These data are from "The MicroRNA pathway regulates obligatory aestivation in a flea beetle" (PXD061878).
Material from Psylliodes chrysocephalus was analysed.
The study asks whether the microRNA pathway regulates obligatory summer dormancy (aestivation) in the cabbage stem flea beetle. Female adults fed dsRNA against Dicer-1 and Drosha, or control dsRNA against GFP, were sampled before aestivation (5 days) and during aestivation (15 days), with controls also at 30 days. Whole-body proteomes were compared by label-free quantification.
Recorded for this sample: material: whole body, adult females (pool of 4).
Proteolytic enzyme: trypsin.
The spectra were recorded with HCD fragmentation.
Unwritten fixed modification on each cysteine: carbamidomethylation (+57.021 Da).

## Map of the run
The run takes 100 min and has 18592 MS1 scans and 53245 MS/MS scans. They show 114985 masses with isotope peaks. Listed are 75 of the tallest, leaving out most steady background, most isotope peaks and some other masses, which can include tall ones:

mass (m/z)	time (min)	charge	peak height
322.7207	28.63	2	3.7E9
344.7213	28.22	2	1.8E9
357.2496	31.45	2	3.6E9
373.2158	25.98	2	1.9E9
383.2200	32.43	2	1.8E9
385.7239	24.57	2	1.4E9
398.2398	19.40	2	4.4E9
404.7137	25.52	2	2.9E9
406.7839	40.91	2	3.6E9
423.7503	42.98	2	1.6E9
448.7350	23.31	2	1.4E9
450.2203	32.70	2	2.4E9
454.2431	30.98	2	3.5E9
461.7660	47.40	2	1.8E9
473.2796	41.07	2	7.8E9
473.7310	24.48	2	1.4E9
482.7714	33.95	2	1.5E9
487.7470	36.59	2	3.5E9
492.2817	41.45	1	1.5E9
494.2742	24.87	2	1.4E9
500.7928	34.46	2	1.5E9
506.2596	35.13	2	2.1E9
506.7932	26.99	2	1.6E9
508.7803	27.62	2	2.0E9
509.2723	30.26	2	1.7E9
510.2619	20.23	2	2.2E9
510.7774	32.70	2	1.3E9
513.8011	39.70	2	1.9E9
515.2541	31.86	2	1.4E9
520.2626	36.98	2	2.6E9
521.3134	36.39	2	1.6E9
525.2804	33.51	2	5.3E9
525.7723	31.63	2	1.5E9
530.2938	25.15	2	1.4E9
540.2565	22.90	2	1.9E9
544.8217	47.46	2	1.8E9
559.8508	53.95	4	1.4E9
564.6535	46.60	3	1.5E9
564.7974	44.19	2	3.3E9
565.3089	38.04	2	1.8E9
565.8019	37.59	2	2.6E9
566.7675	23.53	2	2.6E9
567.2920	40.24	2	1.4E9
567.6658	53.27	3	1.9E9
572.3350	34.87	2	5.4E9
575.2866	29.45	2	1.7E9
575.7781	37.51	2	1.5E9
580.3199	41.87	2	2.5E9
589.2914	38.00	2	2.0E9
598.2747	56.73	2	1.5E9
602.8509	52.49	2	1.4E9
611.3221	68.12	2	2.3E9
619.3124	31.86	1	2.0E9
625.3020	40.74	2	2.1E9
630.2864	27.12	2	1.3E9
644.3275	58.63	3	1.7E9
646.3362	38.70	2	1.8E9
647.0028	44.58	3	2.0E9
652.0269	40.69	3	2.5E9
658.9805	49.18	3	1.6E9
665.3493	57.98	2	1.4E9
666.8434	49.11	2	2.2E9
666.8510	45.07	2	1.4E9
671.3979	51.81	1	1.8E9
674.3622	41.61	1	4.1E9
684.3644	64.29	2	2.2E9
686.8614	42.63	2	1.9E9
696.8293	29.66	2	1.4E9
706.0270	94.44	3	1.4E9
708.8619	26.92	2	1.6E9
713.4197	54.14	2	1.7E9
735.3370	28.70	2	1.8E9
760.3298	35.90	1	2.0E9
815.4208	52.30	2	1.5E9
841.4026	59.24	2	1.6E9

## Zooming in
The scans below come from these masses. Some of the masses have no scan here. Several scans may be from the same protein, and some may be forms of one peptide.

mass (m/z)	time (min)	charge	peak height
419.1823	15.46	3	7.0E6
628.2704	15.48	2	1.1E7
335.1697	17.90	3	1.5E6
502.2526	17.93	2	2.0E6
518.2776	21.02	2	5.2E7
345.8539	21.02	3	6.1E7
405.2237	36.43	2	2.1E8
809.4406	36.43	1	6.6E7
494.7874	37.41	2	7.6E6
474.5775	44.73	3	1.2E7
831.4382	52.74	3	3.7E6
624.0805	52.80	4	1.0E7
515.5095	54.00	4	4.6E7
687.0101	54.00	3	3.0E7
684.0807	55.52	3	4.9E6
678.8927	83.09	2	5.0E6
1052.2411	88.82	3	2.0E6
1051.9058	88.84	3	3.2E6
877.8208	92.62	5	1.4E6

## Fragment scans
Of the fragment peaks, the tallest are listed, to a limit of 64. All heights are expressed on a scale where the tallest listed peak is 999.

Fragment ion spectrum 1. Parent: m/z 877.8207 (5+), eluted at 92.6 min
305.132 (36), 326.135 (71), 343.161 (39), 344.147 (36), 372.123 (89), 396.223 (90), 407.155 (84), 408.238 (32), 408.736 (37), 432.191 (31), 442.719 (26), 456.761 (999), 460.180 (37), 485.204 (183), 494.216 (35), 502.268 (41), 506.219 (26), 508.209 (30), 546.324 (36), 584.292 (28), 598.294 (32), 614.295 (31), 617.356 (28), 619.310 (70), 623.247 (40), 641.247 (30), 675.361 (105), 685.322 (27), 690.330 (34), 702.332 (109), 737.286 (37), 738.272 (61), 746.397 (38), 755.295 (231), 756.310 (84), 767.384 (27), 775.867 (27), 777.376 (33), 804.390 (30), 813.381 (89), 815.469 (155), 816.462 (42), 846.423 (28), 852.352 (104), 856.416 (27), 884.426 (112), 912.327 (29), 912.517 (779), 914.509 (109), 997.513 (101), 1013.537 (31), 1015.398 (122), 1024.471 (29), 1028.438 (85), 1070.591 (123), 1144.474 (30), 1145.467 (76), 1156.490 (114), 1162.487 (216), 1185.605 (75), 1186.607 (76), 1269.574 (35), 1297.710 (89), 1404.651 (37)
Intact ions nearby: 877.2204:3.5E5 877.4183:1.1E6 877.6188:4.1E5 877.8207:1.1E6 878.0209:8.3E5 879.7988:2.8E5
Suggested sequence: EGQYYNPYFPGGAISMAQALYNEVIEYQDGTPPTASQIAK isolated at M+3 (85%); else something unlisted (15%)
Source protein: Cytochrome c1, heme protein, mitochondrial (PSYICH_LOCUS10182, A0A9P0D3K0)
Matched peaks:
546.324: y5+
617.356: y6+
815.469: y8+
408.238: y8++
912.517: y9+
456.761: y9++
1070.591: y11+
1185.605: y12+
641.247: b5+
755.295: b6+
852.352: b7+
1015.398: b8+
1162.487: b9+
584.292: y12-H2O++
1404.651: y26-NH3++
460.180: b4-H2O+
623.247: b5-H2O+
737.286: b6-H2O+
738.272: b6-NH3+
1144.474: b9-H2O+
1145.467: b9-NH3+
343.161: int NEV
396.223: int PGGAI
407.155: int YNE
408.736: y8++ isotope
1186.607: y12+ isotope

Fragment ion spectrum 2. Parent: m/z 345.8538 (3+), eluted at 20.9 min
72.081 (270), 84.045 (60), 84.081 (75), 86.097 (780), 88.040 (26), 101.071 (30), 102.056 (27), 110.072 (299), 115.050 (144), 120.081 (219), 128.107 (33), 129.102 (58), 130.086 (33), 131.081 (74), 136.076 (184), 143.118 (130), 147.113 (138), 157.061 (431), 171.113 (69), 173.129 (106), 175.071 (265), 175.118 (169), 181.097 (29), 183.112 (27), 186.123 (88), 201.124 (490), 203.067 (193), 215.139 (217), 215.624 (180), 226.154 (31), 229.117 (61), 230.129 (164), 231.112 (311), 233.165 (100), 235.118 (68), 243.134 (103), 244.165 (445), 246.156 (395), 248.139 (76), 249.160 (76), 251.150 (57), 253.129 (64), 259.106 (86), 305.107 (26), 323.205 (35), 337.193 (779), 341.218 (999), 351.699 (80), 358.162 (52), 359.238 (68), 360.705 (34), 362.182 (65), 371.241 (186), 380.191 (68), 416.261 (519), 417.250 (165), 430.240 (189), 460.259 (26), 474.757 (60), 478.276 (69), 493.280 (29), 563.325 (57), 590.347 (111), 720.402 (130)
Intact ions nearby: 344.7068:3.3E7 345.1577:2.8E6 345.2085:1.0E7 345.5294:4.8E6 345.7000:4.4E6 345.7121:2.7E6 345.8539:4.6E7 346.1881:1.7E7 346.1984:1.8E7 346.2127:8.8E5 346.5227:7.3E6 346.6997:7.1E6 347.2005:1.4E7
Suggested sequence: SDLELHPPK (99%)
Source protein: Cytochrome c1, heme protein, mitochondrial (PSYICH_LOCUS10182, A0A9P0D3K0)
Matched peaks:
147.113: y1+
244.165: y2+
341.218: y3+
171.113: y3++
478.276: y4+
720.402: y6+
360.705: y6++
417.250: y7++
474.757: y8++
203.067: b2+
129.102: y1-H2O+
130.086: y1-NH3+
226.154: y2-H2O+
323.205: y3-H2O+
351.699: y6-H2O++
175.071: a2+
358.162: int DLE
362.182: int ELH-H2O
380.191: int ELH
493.280: int LELH
84.045: E-H2O immonium
84.081: K-NH3 immonium
86.097: L/I immonium
88.040: D immonium
102.056: E immonium
110.072: H immonium

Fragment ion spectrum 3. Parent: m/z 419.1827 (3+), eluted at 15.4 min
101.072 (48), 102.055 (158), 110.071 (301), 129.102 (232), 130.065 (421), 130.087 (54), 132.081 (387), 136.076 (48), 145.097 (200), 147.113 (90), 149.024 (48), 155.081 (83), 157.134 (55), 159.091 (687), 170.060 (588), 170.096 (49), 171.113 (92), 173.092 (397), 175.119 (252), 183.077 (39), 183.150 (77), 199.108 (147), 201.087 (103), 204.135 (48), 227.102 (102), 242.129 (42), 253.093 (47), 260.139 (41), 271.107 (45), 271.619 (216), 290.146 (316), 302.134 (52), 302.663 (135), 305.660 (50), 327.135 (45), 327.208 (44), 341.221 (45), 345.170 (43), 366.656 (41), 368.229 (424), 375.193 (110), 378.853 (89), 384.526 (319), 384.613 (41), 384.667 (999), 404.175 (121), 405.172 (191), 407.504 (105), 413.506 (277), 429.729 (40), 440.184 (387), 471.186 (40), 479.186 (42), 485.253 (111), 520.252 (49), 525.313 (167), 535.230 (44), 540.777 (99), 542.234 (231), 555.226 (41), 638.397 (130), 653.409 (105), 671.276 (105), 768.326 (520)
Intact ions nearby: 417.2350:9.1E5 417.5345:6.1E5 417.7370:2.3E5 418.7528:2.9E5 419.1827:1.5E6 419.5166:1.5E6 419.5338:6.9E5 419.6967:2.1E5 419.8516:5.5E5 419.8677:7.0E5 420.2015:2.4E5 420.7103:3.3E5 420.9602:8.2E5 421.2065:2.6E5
Suggested sequence: WTAEPEHDDR (99%)
Source protein: Cytochrome c1, heme protein, mitochondrial (PSYICH_LOCUS10182, A0A9P0D3K0)
Matched peaks:
175.119: y1+
290.146: y2+
405.172: y3+
542.234: y4+
271.619: y4++
671.276: y5+
768.326: y6+
384.667: y6++
535.230: y9++
327.135: y5-H2O++
440.184: y7-H2O++
260.139: a2+
413.506: precursor-NH3+++
145.097: int TA-CO
155.081: int TA-H2O
173.092: int TA
183.077: int AE-H2O
199.108: int EP-CO
201.087: int AE
227.102: int EP
253.093: int HD
302.134: int TAE
479.186: int PEHD
102.055: E immonium
110.071: H immonium
159.091: W immonium

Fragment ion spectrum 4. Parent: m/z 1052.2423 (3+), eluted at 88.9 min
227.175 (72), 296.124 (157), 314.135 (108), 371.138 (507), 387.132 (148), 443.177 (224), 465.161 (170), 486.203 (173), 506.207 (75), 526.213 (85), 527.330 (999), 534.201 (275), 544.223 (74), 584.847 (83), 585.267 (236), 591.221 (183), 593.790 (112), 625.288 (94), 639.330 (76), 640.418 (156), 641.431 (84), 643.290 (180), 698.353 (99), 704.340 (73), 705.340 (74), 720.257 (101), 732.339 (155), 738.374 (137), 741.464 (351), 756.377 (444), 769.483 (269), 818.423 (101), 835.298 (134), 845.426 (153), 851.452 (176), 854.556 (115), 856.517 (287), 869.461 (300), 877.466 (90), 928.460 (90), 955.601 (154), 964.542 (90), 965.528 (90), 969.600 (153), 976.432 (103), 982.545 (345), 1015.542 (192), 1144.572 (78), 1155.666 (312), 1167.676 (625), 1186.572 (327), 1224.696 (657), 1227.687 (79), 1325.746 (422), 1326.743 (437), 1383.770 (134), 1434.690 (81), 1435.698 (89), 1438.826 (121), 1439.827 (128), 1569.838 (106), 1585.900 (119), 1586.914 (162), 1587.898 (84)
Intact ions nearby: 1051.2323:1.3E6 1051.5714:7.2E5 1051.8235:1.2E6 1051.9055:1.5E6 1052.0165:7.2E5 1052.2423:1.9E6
Suggested sequence: LLPSEETVLPECVVFLTGPDTLTIPIAAR isolated at M+3 (90%)
Source protein: Phosphofurin acidic cluster sorting protein 2 (PSYICH_LOCUS1810, A0A9P0CKX9)
Matched peaks:
527.330: y5+
640.418: y6+
741.464: y7+
854.556: y8+
955.601: y9+
1167.676: y11+
1224.696: y12+
1325.746: y13+
1438.826: y14+
1585.900: y15+
227.175: b2+
869.461: b8+
982.545: b9+
851.452: b8-H2O+
964.542: b9-H2O+
296.124: int PSE-H2O
314.135: int PSE
387.132: int PEC
443.177: int PSEE
486.203: int PECV
544.223: int PSEET
732.339: int PECVVF
1326.743: y13+ isotope
1439.827: y14+ isotope
1586.914: y15+ isotope

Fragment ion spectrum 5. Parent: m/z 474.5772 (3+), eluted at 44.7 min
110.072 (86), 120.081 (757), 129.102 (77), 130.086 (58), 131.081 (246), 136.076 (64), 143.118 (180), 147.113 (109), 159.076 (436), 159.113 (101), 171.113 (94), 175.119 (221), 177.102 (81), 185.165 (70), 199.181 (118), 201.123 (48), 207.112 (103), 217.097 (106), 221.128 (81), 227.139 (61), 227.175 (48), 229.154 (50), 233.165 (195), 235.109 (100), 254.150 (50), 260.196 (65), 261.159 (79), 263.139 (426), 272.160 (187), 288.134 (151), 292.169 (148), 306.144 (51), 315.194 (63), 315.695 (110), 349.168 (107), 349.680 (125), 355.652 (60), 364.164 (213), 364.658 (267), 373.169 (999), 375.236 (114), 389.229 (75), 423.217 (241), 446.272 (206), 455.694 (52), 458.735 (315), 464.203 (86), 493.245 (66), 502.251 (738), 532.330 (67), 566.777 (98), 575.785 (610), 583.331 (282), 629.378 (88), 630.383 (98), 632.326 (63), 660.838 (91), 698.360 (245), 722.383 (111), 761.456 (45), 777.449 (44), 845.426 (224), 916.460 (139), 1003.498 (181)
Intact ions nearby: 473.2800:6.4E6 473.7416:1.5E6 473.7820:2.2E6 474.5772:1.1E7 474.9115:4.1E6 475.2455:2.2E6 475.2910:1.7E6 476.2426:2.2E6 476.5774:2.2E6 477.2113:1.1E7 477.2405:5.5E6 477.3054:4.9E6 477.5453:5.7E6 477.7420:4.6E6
Suggested sequence: TGLFSAFDHASIR (99%)
Source protein: Cytochrome c1, heme protein, mitochondrial (PSYICH_LOCUS10182, A0A9P0D3K0)
Matched peaks:
175.119: y1+
375.236: y3+
446.272: y4+
583.331: y5+
292.169: y5++
698.360: y6+
349.680: y6++
845.426: y7+
423.217: y7++
916.460: y8+
458.735: y8++
1003.498: y9+
502.251: y9++
575.785: y10++
632.326: y11++
660.838: y12++
159.076: b2+
272.160: b3+
493.245: y9-H2O++
566.777: y10-H2O++
254.150: b3-H2O+
131.081: a2+
143.118: int GL-CO
171.113: int GL
201.123: int SI
207.112: int FS-CO
217.097: int FS-H2O
233.165: int LF-CO
235.109: int FS
261.159: int LF
288.134: int FSA-H2O
306.144: int FSA
110.072: H immonium
120.081: F immonium

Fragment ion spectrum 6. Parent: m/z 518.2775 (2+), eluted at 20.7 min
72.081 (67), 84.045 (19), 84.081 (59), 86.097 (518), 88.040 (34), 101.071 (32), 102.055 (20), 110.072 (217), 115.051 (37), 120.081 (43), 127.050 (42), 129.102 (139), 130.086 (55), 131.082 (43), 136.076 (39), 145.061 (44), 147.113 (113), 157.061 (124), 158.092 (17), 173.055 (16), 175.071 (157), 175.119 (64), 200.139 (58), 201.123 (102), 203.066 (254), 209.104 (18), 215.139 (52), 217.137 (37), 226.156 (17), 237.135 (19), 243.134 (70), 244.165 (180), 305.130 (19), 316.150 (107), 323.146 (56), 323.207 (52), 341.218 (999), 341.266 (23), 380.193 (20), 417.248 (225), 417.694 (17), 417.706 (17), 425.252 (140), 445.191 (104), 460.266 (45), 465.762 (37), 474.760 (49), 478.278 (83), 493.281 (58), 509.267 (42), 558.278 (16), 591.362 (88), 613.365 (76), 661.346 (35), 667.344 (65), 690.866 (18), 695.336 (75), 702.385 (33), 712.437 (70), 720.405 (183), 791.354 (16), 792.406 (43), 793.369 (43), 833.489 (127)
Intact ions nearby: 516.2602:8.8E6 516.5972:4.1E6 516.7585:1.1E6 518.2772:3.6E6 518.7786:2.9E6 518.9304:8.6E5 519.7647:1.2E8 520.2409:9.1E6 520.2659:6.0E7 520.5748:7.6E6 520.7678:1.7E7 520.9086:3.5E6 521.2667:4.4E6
Same neutral mass as scan 2, at another charge and at about the same time. Recurring here: scan 2's b2+, y1+, y2+, y3+, y4+, y6+, y7++ and y8++.
Suggested sequence: SDLELHPPK (99%)
Source protein: Cytochrome c1, heme protein, mitochondrial (PSYICH_LOCUS10182, A0A9P0D3K0)
Matched peaks:
147.113: y1+
244.165: y2+
341.218: y3+
478.278: y4+
591.362: y5+
720.405: y6+
833.489: y7+
417.248: y7++
474.760: y8++
203.066: b2+
316.150: b3+
445.191: b4+
558.278: b5+
695.336: b6+
129.102: y1-H2O+
130.086: y1-NH3+
226.156: y2-H2O+
323.207: y3-H2O+
460.266: y4-H2O+
175.071: a2+
667.344: a6+
509.267: precursor-H2O++
215.139: int LE-CO
243.134: int LE
380.193: int ELH
493.281: int LELH
84.045: E-H2O immonium
84.081: K-NH3 immonium
86.097: L/I immonium
88.040: D immonium
102.055: E immonium
110.072: H immonium

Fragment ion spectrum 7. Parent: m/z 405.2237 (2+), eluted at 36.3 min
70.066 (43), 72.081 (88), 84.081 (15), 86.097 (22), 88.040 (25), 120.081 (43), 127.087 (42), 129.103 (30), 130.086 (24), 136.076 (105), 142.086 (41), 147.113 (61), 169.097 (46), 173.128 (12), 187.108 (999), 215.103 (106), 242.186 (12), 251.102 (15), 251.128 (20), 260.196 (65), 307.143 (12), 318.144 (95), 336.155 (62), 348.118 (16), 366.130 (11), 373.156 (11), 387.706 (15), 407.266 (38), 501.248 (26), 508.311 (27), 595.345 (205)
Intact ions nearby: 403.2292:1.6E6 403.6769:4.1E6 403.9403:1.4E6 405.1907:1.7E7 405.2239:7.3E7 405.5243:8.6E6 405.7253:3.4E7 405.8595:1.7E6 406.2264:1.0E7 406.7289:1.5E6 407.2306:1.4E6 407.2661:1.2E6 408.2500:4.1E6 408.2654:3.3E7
Suggested sequence: DVSTFLK (99%)
Source protein: Cytochrome c1, heme protein, mitochondrial (PSYICH_LOCUS10182, A0A9P0D3K0)
Matched peaks:
147.113: y1+
260.196: y2+
407.266: y3+
508.311: y4+
595.345: y5+
215.103: b2+
129.103: y1-H2O+
130.086: y1-NH3+
242.186: y2-H2O+
88.040: a1+
187.108: a2+
318.144: int STF-H2O
336.155: int STF
72.081: V immonium
84.081: K-NH3 immonium
86.097: L/I immonium
120.081: F immonium

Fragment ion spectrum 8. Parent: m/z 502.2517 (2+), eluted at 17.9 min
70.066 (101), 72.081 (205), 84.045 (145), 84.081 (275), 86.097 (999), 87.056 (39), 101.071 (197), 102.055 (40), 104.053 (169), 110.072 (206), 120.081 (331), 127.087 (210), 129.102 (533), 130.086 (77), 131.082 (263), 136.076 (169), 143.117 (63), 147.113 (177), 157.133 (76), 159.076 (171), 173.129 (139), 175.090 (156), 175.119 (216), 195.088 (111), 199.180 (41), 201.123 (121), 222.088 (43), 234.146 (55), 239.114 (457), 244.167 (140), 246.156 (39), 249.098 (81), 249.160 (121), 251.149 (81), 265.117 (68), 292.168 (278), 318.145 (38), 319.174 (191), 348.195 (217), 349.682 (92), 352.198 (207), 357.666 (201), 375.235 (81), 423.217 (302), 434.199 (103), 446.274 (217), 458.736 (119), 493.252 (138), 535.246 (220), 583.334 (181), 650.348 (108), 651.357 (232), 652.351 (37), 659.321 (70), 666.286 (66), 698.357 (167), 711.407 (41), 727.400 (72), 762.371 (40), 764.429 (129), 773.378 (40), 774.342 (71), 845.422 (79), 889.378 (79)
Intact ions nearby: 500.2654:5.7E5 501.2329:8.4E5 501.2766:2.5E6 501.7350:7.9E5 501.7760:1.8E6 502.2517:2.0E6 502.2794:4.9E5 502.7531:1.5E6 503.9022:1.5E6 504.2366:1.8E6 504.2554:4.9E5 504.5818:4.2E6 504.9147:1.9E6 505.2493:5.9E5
Relative to scan 5, this peptide measures about 418.22 Da lighter. The peaks in common include scan 5's y4+, y5+, y5++, y6+, y6++, y7+, y7++ and y8++.
Suggested sequence: SAFDHASIR (99%)
Source protein: Cytochrome c1, heme protein, mitochondrial (PSYICH_LOCUS10182, A0A9P0D3K0)
Matched peaks:
175.119: y1+
375.235: y3+
446.274: y4+
583.334: y5+
292.168: y5++
698.357: y6+
349.682: y6++
845.422: y7+
423.217: y7++
458.736: y8++
159.076: b2+
131.082: a2+
493.252: precursor-H2O++
86.097: L/I immonium
110.072: H immonium
120.081: F immonium

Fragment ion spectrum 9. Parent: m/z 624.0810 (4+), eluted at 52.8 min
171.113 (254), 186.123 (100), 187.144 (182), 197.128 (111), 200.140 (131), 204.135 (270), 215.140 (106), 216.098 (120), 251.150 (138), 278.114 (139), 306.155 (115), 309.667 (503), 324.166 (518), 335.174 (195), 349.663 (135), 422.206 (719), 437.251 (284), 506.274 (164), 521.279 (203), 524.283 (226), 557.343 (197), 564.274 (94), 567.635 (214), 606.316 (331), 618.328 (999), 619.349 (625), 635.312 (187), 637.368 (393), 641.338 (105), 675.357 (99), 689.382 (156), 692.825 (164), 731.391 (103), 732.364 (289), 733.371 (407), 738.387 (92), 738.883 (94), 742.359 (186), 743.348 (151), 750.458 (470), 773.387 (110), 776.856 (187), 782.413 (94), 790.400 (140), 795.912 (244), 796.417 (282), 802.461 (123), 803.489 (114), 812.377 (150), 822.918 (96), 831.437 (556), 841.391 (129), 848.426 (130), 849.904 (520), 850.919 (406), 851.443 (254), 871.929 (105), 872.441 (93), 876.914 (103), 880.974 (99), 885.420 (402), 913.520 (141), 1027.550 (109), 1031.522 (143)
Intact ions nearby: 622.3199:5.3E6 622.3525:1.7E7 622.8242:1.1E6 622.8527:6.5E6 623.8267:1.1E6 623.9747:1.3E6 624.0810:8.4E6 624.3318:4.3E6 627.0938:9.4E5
Suggested sequence: SVHISLLYNPSHLEAVNPVSMGK isolated at M+1 (99%)
Source protein: Transketolase-like pyrimidine-binding domain-containing protein (PSYICH_LOCUS10474, A0A9P0GGA5)
Matched peaks:
204.135: y2+
335.174: y3+
422.206: y4+
521.279: y5+
618.328: y6+
309.667: y6++
732.364: y7+
831.437: y8+
1031.522: y10+
641.338: y12++
733.371: y14++
790.400: y15++
871.929: y16++
324.166: b3+
437.251: b4+
524.283: b5+
637.368: b6+
750.458: b7+
913.520: b8+
1027.550: b9+
606.316: b11++
731.391: b13++
795.912: b14++
880.974: b16++
186.123: y2-H2O+
306.155: b3-H2O+
506.274: b5-H2O+
619.349: b6-H2O+
822.918: b15-NH3++
872.441: b16-NH3++
171.113: int AV
197.128: int PV
251.150: int HI
278.114: int YN
564.274: int PSHLE
635.312: int PSHLEA
796.417: b14++ isotope

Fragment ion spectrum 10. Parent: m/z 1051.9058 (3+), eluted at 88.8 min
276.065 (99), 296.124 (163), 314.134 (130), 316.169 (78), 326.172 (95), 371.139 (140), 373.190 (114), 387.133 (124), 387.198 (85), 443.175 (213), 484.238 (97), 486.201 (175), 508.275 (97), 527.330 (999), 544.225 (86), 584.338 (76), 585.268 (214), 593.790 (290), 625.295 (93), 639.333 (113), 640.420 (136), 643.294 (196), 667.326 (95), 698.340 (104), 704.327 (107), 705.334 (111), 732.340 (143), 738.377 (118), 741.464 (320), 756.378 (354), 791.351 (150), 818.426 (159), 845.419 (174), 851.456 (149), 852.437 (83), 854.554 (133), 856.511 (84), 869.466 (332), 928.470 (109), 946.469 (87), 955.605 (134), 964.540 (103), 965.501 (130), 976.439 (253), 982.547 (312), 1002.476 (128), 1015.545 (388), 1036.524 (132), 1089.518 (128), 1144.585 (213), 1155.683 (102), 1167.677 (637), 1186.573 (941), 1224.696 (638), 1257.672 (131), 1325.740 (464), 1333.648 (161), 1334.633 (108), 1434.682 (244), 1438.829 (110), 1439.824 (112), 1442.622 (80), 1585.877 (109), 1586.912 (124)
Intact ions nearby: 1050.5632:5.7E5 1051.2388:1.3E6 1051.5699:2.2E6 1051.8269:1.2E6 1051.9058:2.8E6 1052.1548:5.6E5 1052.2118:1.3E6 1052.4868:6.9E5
Suggested sequence: LLPSEETVLPECVVFLTGPDTLTIPIAAR isolated at M+2 (90%)
Source protein: Phosphofurin acidic cluster sorting protein 2 (PSYICH_LOCUS1810, A0A9P0CKX9)
Matched peaks:
527.330: y5+
640.420: y6+
741.464: y7+
854.554: y8+
955.605: y9+
1167.677: y11+
584.338: y11++
1224.696: y12+
1325.740: y13+
1438.829: y14+
1585.877: y15+
869.466: b8+
982.547: b9+
851.456: b8-H2O+
964.540: b9-H2O+
296.124: int PSE-H2O
314.134: int PSE
387.133: int PEC
443.175: int PSEE
486.201: int PECV
544.225: int PSEET
585.268: int PECVV
643.294: int PSEETV
732.340: int PECVVF
1439.824: y14+ isotope

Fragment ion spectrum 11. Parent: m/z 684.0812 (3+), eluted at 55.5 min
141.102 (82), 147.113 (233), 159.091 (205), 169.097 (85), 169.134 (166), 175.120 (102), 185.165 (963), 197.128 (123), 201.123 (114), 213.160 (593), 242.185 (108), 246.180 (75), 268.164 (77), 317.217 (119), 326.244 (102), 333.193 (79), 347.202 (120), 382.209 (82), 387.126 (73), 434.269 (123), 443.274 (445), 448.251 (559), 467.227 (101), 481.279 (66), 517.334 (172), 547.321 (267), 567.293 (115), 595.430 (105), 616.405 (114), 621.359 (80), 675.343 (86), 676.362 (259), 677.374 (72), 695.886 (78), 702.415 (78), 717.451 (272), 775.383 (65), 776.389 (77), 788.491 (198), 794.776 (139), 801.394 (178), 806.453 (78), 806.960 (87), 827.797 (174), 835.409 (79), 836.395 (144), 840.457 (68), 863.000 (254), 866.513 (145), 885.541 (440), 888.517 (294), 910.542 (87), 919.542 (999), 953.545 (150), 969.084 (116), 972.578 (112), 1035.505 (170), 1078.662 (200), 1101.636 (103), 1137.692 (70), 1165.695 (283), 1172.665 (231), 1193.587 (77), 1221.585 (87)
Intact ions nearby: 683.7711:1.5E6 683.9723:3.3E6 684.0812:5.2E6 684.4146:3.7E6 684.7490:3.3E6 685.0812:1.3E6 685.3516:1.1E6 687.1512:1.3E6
Suggested sequence: LVILRPLGSESPATVSIAVK (99%)
Source protein: Phosphofurin acidic cluster sorting protein 2 (PSYICH_LOCUS1810, A0A9P0CKX9)
Matched peaks:
147.113: y1+
246.180: y2+
317.217: y3+
517.334: y5+
616.405: y6+
717.451: y7+
788.491: y8+
885.541: y9+
443.274: y9++
972.578: y10+
806.453: y16++
863.000: y17++
919.542: y18++
969.084: y19++
213.160: b2+
326.244: b3+
595.430: b5+
1078.662: b10+
1165.695: b11+
434.269: y9-H2O++
910.542: y18-H2O++
185.165: a2+
1137.692: a11+
141.102: int PA-CO
169.097: int PA
201.123: int TV
268.164: int PLG
806.960: y16++ isotope

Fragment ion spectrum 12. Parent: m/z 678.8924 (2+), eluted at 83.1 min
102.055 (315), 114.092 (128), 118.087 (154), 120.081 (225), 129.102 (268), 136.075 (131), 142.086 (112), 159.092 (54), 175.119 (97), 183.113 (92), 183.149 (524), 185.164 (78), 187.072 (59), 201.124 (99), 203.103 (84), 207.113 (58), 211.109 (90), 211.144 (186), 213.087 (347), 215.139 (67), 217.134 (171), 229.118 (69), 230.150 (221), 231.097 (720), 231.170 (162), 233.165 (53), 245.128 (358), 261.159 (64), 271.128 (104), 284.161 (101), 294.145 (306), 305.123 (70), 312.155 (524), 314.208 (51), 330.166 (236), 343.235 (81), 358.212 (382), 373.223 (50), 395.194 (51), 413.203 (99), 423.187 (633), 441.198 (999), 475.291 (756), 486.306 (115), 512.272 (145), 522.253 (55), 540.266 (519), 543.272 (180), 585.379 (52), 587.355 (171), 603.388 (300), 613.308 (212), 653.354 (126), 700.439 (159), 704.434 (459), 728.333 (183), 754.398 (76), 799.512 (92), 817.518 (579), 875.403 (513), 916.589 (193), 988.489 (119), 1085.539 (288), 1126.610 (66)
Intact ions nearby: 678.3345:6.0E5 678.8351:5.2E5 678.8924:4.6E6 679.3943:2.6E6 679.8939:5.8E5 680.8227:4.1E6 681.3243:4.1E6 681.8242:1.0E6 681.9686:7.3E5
Suggested sequence: [-17.0265]-QVTEVITKPFLV (99%)
Source protein: Transketolase-like pyrimidine-binding domain-containing protein (PSYICH_LOCUS10474, A0A9P0GGA5)
Matched peaks:
118.087: y1+
231.170: y2+
475.291: y4+
603.388: y5+
704.434: y6+
817.518: y7+
916.589: y8+
211.109: b2+
312.155: b3+
441.198: b4+
540.266: b5+
653.354: b6+
754.398: b7+
1126.610: b10+
799.512: y7-H2O+
294.145: b3-H2O+
423.187: b4-H2O+
522.253: b5-H2O+
183.113: a2+
284.161: a3+
413.203: a4+
512.272: a5+
201.124: int VT
203.103: int TE-CO
213.087: int TE-H2O
215.139: int IT
217.134: int PF-CO
229.118: int EV
230.150: int TK
231.097: int TE
233.165: int FL-CO
245.128: int PF
261.159: int FL
314.208: int VIT
330.166: int VTE
343.235: int ITK
358.212: int PFL
373.223: int KPF
486.306: int KPFL
102.055: E immonium
120.081: F immonium

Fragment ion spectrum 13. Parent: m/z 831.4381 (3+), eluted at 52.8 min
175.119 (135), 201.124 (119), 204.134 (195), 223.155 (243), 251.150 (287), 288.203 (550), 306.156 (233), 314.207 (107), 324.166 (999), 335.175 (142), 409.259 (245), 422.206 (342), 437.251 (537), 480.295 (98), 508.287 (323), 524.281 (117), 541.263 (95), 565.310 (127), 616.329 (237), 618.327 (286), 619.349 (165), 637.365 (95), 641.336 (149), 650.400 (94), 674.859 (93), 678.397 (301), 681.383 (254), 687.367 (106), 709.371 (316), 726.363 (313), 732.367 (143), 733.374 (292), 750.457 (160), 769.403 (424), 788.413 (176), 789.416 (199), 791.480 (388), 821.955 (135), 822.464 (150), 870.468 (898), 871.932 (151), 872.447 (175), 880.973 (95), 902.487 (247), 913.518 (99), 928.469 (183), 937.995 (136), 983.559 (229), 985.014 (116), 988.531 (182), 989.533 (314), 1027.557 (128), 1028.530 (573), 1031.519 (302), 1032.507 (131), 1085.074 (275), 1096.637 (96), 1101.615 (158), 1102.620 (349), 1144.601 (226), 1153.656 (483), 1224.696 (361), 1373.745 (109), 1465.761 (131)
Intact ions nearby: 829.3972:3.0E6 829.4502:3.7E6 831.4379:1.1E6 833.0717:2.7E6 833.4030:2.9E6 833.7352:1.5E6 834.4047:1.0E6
Suggested sequence: SVHISLLYNPSHLEAVNPVSMGK (99%)
Source protein: Transketolase-like pyrimidine-binding domain-containing protein (PSYICH_LOCUS10474, A0A9P0GGA5)
Matched peaks:
204.134: y2+
335.175: y3+
422.206: y4+
618.327: y6+
732.367: y7+
902.487: y9+
1031.519: y10+
1144.601: y11+
641.336: y12++
1465.761: y14+
733.374: y14++
871.932: y16++
928.469: y17++
985.014: y18++
1028.530: y19++
1085.074: y20++
769.403: y21+++
324.166: b3+
437.251: b4+
524.281: b5+
637.365: b6+
750.457: b7+
913.518: b8+
1027.557: b9+
674.859: b12++
880.973: b16++
937.995: b17++
306.156: b3-H2O+
619.349: b6-H2O+
872.447: b16-NH3++
409.259: a4+
201.124: int IS
223.155: int HI-CO
251.150: int HI
314.207: int ISL

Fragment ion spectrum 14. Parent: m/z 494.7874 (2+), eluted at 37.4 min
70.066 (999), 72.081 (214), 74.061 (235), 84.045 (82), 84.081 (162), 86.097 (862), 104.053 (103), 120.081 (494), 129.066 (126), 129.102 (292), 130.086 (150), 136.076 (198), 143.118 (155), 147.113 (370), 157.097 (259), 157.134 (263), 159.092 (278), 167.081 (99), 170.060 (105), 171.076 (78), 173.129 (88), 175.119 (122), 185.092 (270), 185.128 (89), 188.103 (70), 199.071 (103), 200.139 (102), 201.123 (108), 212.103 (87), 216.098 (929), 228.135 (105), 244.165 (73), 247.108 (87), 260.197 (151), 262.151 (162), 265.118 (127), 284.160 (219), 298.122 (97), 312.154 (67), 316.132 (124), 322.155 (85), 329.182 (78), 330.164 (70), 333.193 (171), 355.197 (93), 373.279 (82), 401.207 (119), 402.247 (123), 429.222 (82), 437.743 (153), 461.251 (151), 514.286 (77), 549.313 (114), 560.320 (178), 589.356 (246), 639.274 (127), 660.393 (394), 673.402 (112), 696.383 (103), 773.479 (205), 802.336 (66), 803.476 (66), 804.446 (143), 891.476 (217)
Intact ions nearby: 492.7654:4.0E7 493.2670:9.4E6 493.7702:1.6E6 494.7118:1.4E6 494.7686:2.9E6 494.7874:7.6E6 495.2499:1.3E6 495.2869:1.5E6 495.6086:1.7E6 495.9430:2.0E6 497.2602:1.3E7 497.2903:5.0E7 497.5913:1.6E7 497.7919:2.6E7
Suggested sequence: TNIATDLLK (99%)
Source protein: Transketolase-like pyrimidine-binding domain-containing protein (PSYICH_LOCUS10474, A0A9P0GGA5)
Matched peaks:
147.113: y1+
260.197: y2+
373.279: y3+
589.356: y5+
660.393: y6+
773.479: y7+
216.098: b2+
329.182: b3+
129.102: y1-H2O+
130.086: y1-NH3+
199.071: b2-NH3+
312.154: b3-NH3+
74.061: a1+
188.103: a2+
330.164: int TDL
84.081: K-NH3 immonium
86.097: L/I immonium

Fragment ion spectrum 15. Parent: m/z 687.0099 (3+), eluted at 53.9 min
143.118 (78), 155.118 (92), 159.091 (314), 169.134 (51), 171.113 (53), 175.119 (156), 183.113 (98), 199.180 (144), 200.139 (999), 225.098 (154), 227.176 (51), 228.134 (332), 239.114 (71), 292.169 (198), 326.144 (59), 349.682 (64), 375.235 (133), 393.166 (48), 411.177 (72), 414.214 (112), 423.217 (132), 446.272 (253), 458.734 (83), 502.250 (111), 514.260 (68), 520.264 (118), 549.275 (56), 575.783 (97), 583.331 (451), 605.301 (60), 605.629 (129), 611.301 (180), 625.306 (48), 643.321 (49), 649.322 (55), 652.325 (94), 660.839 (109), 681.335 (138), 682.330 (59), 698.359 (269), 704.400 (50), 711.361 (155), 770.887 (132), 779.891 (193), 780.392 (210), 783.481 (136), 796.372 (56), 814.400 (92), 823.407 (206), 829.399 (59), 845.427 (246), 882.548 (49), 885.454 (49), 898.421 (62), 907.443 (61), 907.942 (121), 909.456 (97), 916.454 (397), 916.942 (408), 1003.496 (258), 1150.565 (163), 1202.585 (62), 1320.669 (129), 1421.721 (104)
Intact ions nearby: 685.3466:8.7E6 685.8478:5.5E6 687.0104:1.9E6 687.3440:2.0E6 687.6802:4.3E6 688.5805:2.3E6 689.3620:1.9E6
Against scan 5, the neutral mass is about 637.30 Da heavier. Recurring here: that scan's y6++, y7+, y7++, y8++, y9+, y9++, y10++ and y12++. Moved by the same mass: scan 5's b2+ to 796.372 (b7+ here), b3+ to 909.456 (b8+ here).
Suggested sequence: NIWSHTGLFSAFDHASIR (99%)
Source protein: Cytochrome c1, heme protein, mitochondrial (PSYICH_LOCUS10182, A0A9P0D3K0)
Matched peaks:
175.119: y1+
375.235: y3+
446.272: y4+
583.331: y5+
292.169: y5++
698.359: y6+
349.682: y6++
845.427: y7+
423.217: y7++
458.734: y8++
1003.496: y9+
502.250: y9++
1150.565: y10+
575.783: y10++
1320.669: y12+
660.839: y12++
1421.721: y13+
711.361: y13++
779.891: y14++
823.407: y15++
549.275: y15+++
611.301: y16+++
228.134: b2+
414.214: b3+
796.372: b7+
909.456: b8+
681.335: b12++
652.325: y12-NH3++
770.887: y14-H2O++
814.400: y15-H2O++
907.443: y16-H2O++
907.942: y16-NH3++
200.139: a2+
143.118: int GL-CO
171.113: int GL
225.098: int SH
239.114: int HT
326.144: int SHT
393.166: int WSH-H2O
411.177: int WSH
159.091: W immonium
780.392: y14++ isotope

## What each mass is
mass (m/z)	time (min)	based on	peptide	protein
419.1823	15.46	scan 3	WTAEPEHDDR	Cytochrome c1, heme protein, mitochondrial (A0A9P0D3K0)
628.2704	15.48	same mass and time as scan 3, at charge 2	WTAEPEHDDR	Cytochrome c1, heme protein, mitochondrial (A0A9P0D3K0)
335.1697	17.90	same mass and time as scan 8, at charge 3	SAFDHASIR	Cytochrome c1, heme protein, mitochondrial (A0A9P0D3K0)
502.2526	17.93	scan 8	SAFDHASIR	Cytochrome c1, heme protein, mitochondrial (A0A9P0D3K0)
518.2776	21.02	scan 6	SDLELHPPK	Cytochrome c1, heme protein, mitochondrial (A0A9P0D3K0)
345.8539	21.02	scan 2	SDLELHPPK	Cytochrome c1, heme protein, mitochondrial (A0A9P0D3K0)
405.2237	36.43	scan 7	DVSTFLK	Cytochrome c1, heme protein, mitochondrial (A0A9P0D3K0)
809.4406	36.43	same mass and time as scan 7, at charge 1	DVSTFLK	Cytochrome c1, heme protein, mitochondrial (A0A9P0D3K0)
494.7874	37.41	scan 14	TNIATDLLK	Transketolase-like pyrimidine-binding domain-containing protein (A0A9P0GGA5)
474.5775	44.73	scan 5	TGLFSAFDHASIR	Cytochrome c1, heme protein, mitochondrial (A0A9P0D3K0)
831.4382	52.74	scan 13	SVHISLLYNPSHLEAVNPVSMGK	Transketolase-like pyrimidine-binding domain-containing protein (A0A9P0GGA5)
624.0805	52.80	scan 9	SVHISLLYNPSHLEAVNPVSMGK isolated at M+1	Transketolase-like pyrimidine-binding domain-containing protein (A0A9P0GGA5)
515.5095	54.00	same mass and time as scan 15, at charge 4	NIWSHTGLFSAFDHASIR	Cytochrome c1, heme protein, mitochondrial (A0A9P0D3K0)
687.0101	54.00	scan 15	NIWSHTGLFSAFDHASIR	Cytochrome c1, heme protein, mitochondrial (A0A9P0D3K0)
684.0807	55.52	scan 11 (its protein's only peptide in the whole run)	LVILRPLGSESPATVSIAVK	Phosphofurin acidic cluster sorting protein 2 (A0A9P0CKX9) (rests on one peptide)
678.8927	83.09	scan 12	[-17.0265]-QVTEVITKPFLV	Transketolase-like pyrimidine-binding domain-containing protein (A0A9P0GGA5)
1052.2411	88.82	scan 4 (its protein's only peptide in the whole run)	LLPSEETVLPECVVFLTGPDTLTIPIAAR isolated at M+3	Phosphofurin acidic cluster sorting protein 2 (A0A9P0CKX9) (rests on one peptide)
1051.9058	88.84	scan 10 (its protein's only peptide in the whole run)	LLPSEETVLPECVVFLTGPDTLTIPIAAR isolated at M+2	Phosphofurin acidic cluster sorting protein 2 (A0A9P0CKX9) (rests on one peptide)
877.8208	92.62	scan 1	EGQYYNPYFPGGAISMAQALYNEVIEYQDGTPPTASQIAK isolated at M+3	Cytochrome c1, heme protein, mitochondrial (A0A9P0D3K0)

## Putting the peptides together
- Scans 1, 2, 3, 5, 6, 7, 8 and 15: 7 peptides of Cytochrome c1, heme protein, mitochondrial (PSYICH_LOCUS10182, A0A9P0D3K0). These scans cover residues 66-92 and 210-266 of its 306 residues.
- Scans 4, 10 and 11: 2 peptides of Phosphofurin acidic cluster sorting protein 2 (PSYICH_LOCUS1810, A0A9P0CKX9). These scans cover residues 46-65 and 410-438 of its 784 residues.
- Scans 9, 12, 13 and 14: 3 peptides of Transketolase-like pyrimidine-binding domain-containing protein (PSYICH_LOCUS10474, A0A9P0GGA5). These scans cover residues 168-176, 281-303 and 907-918 of its 918 residues.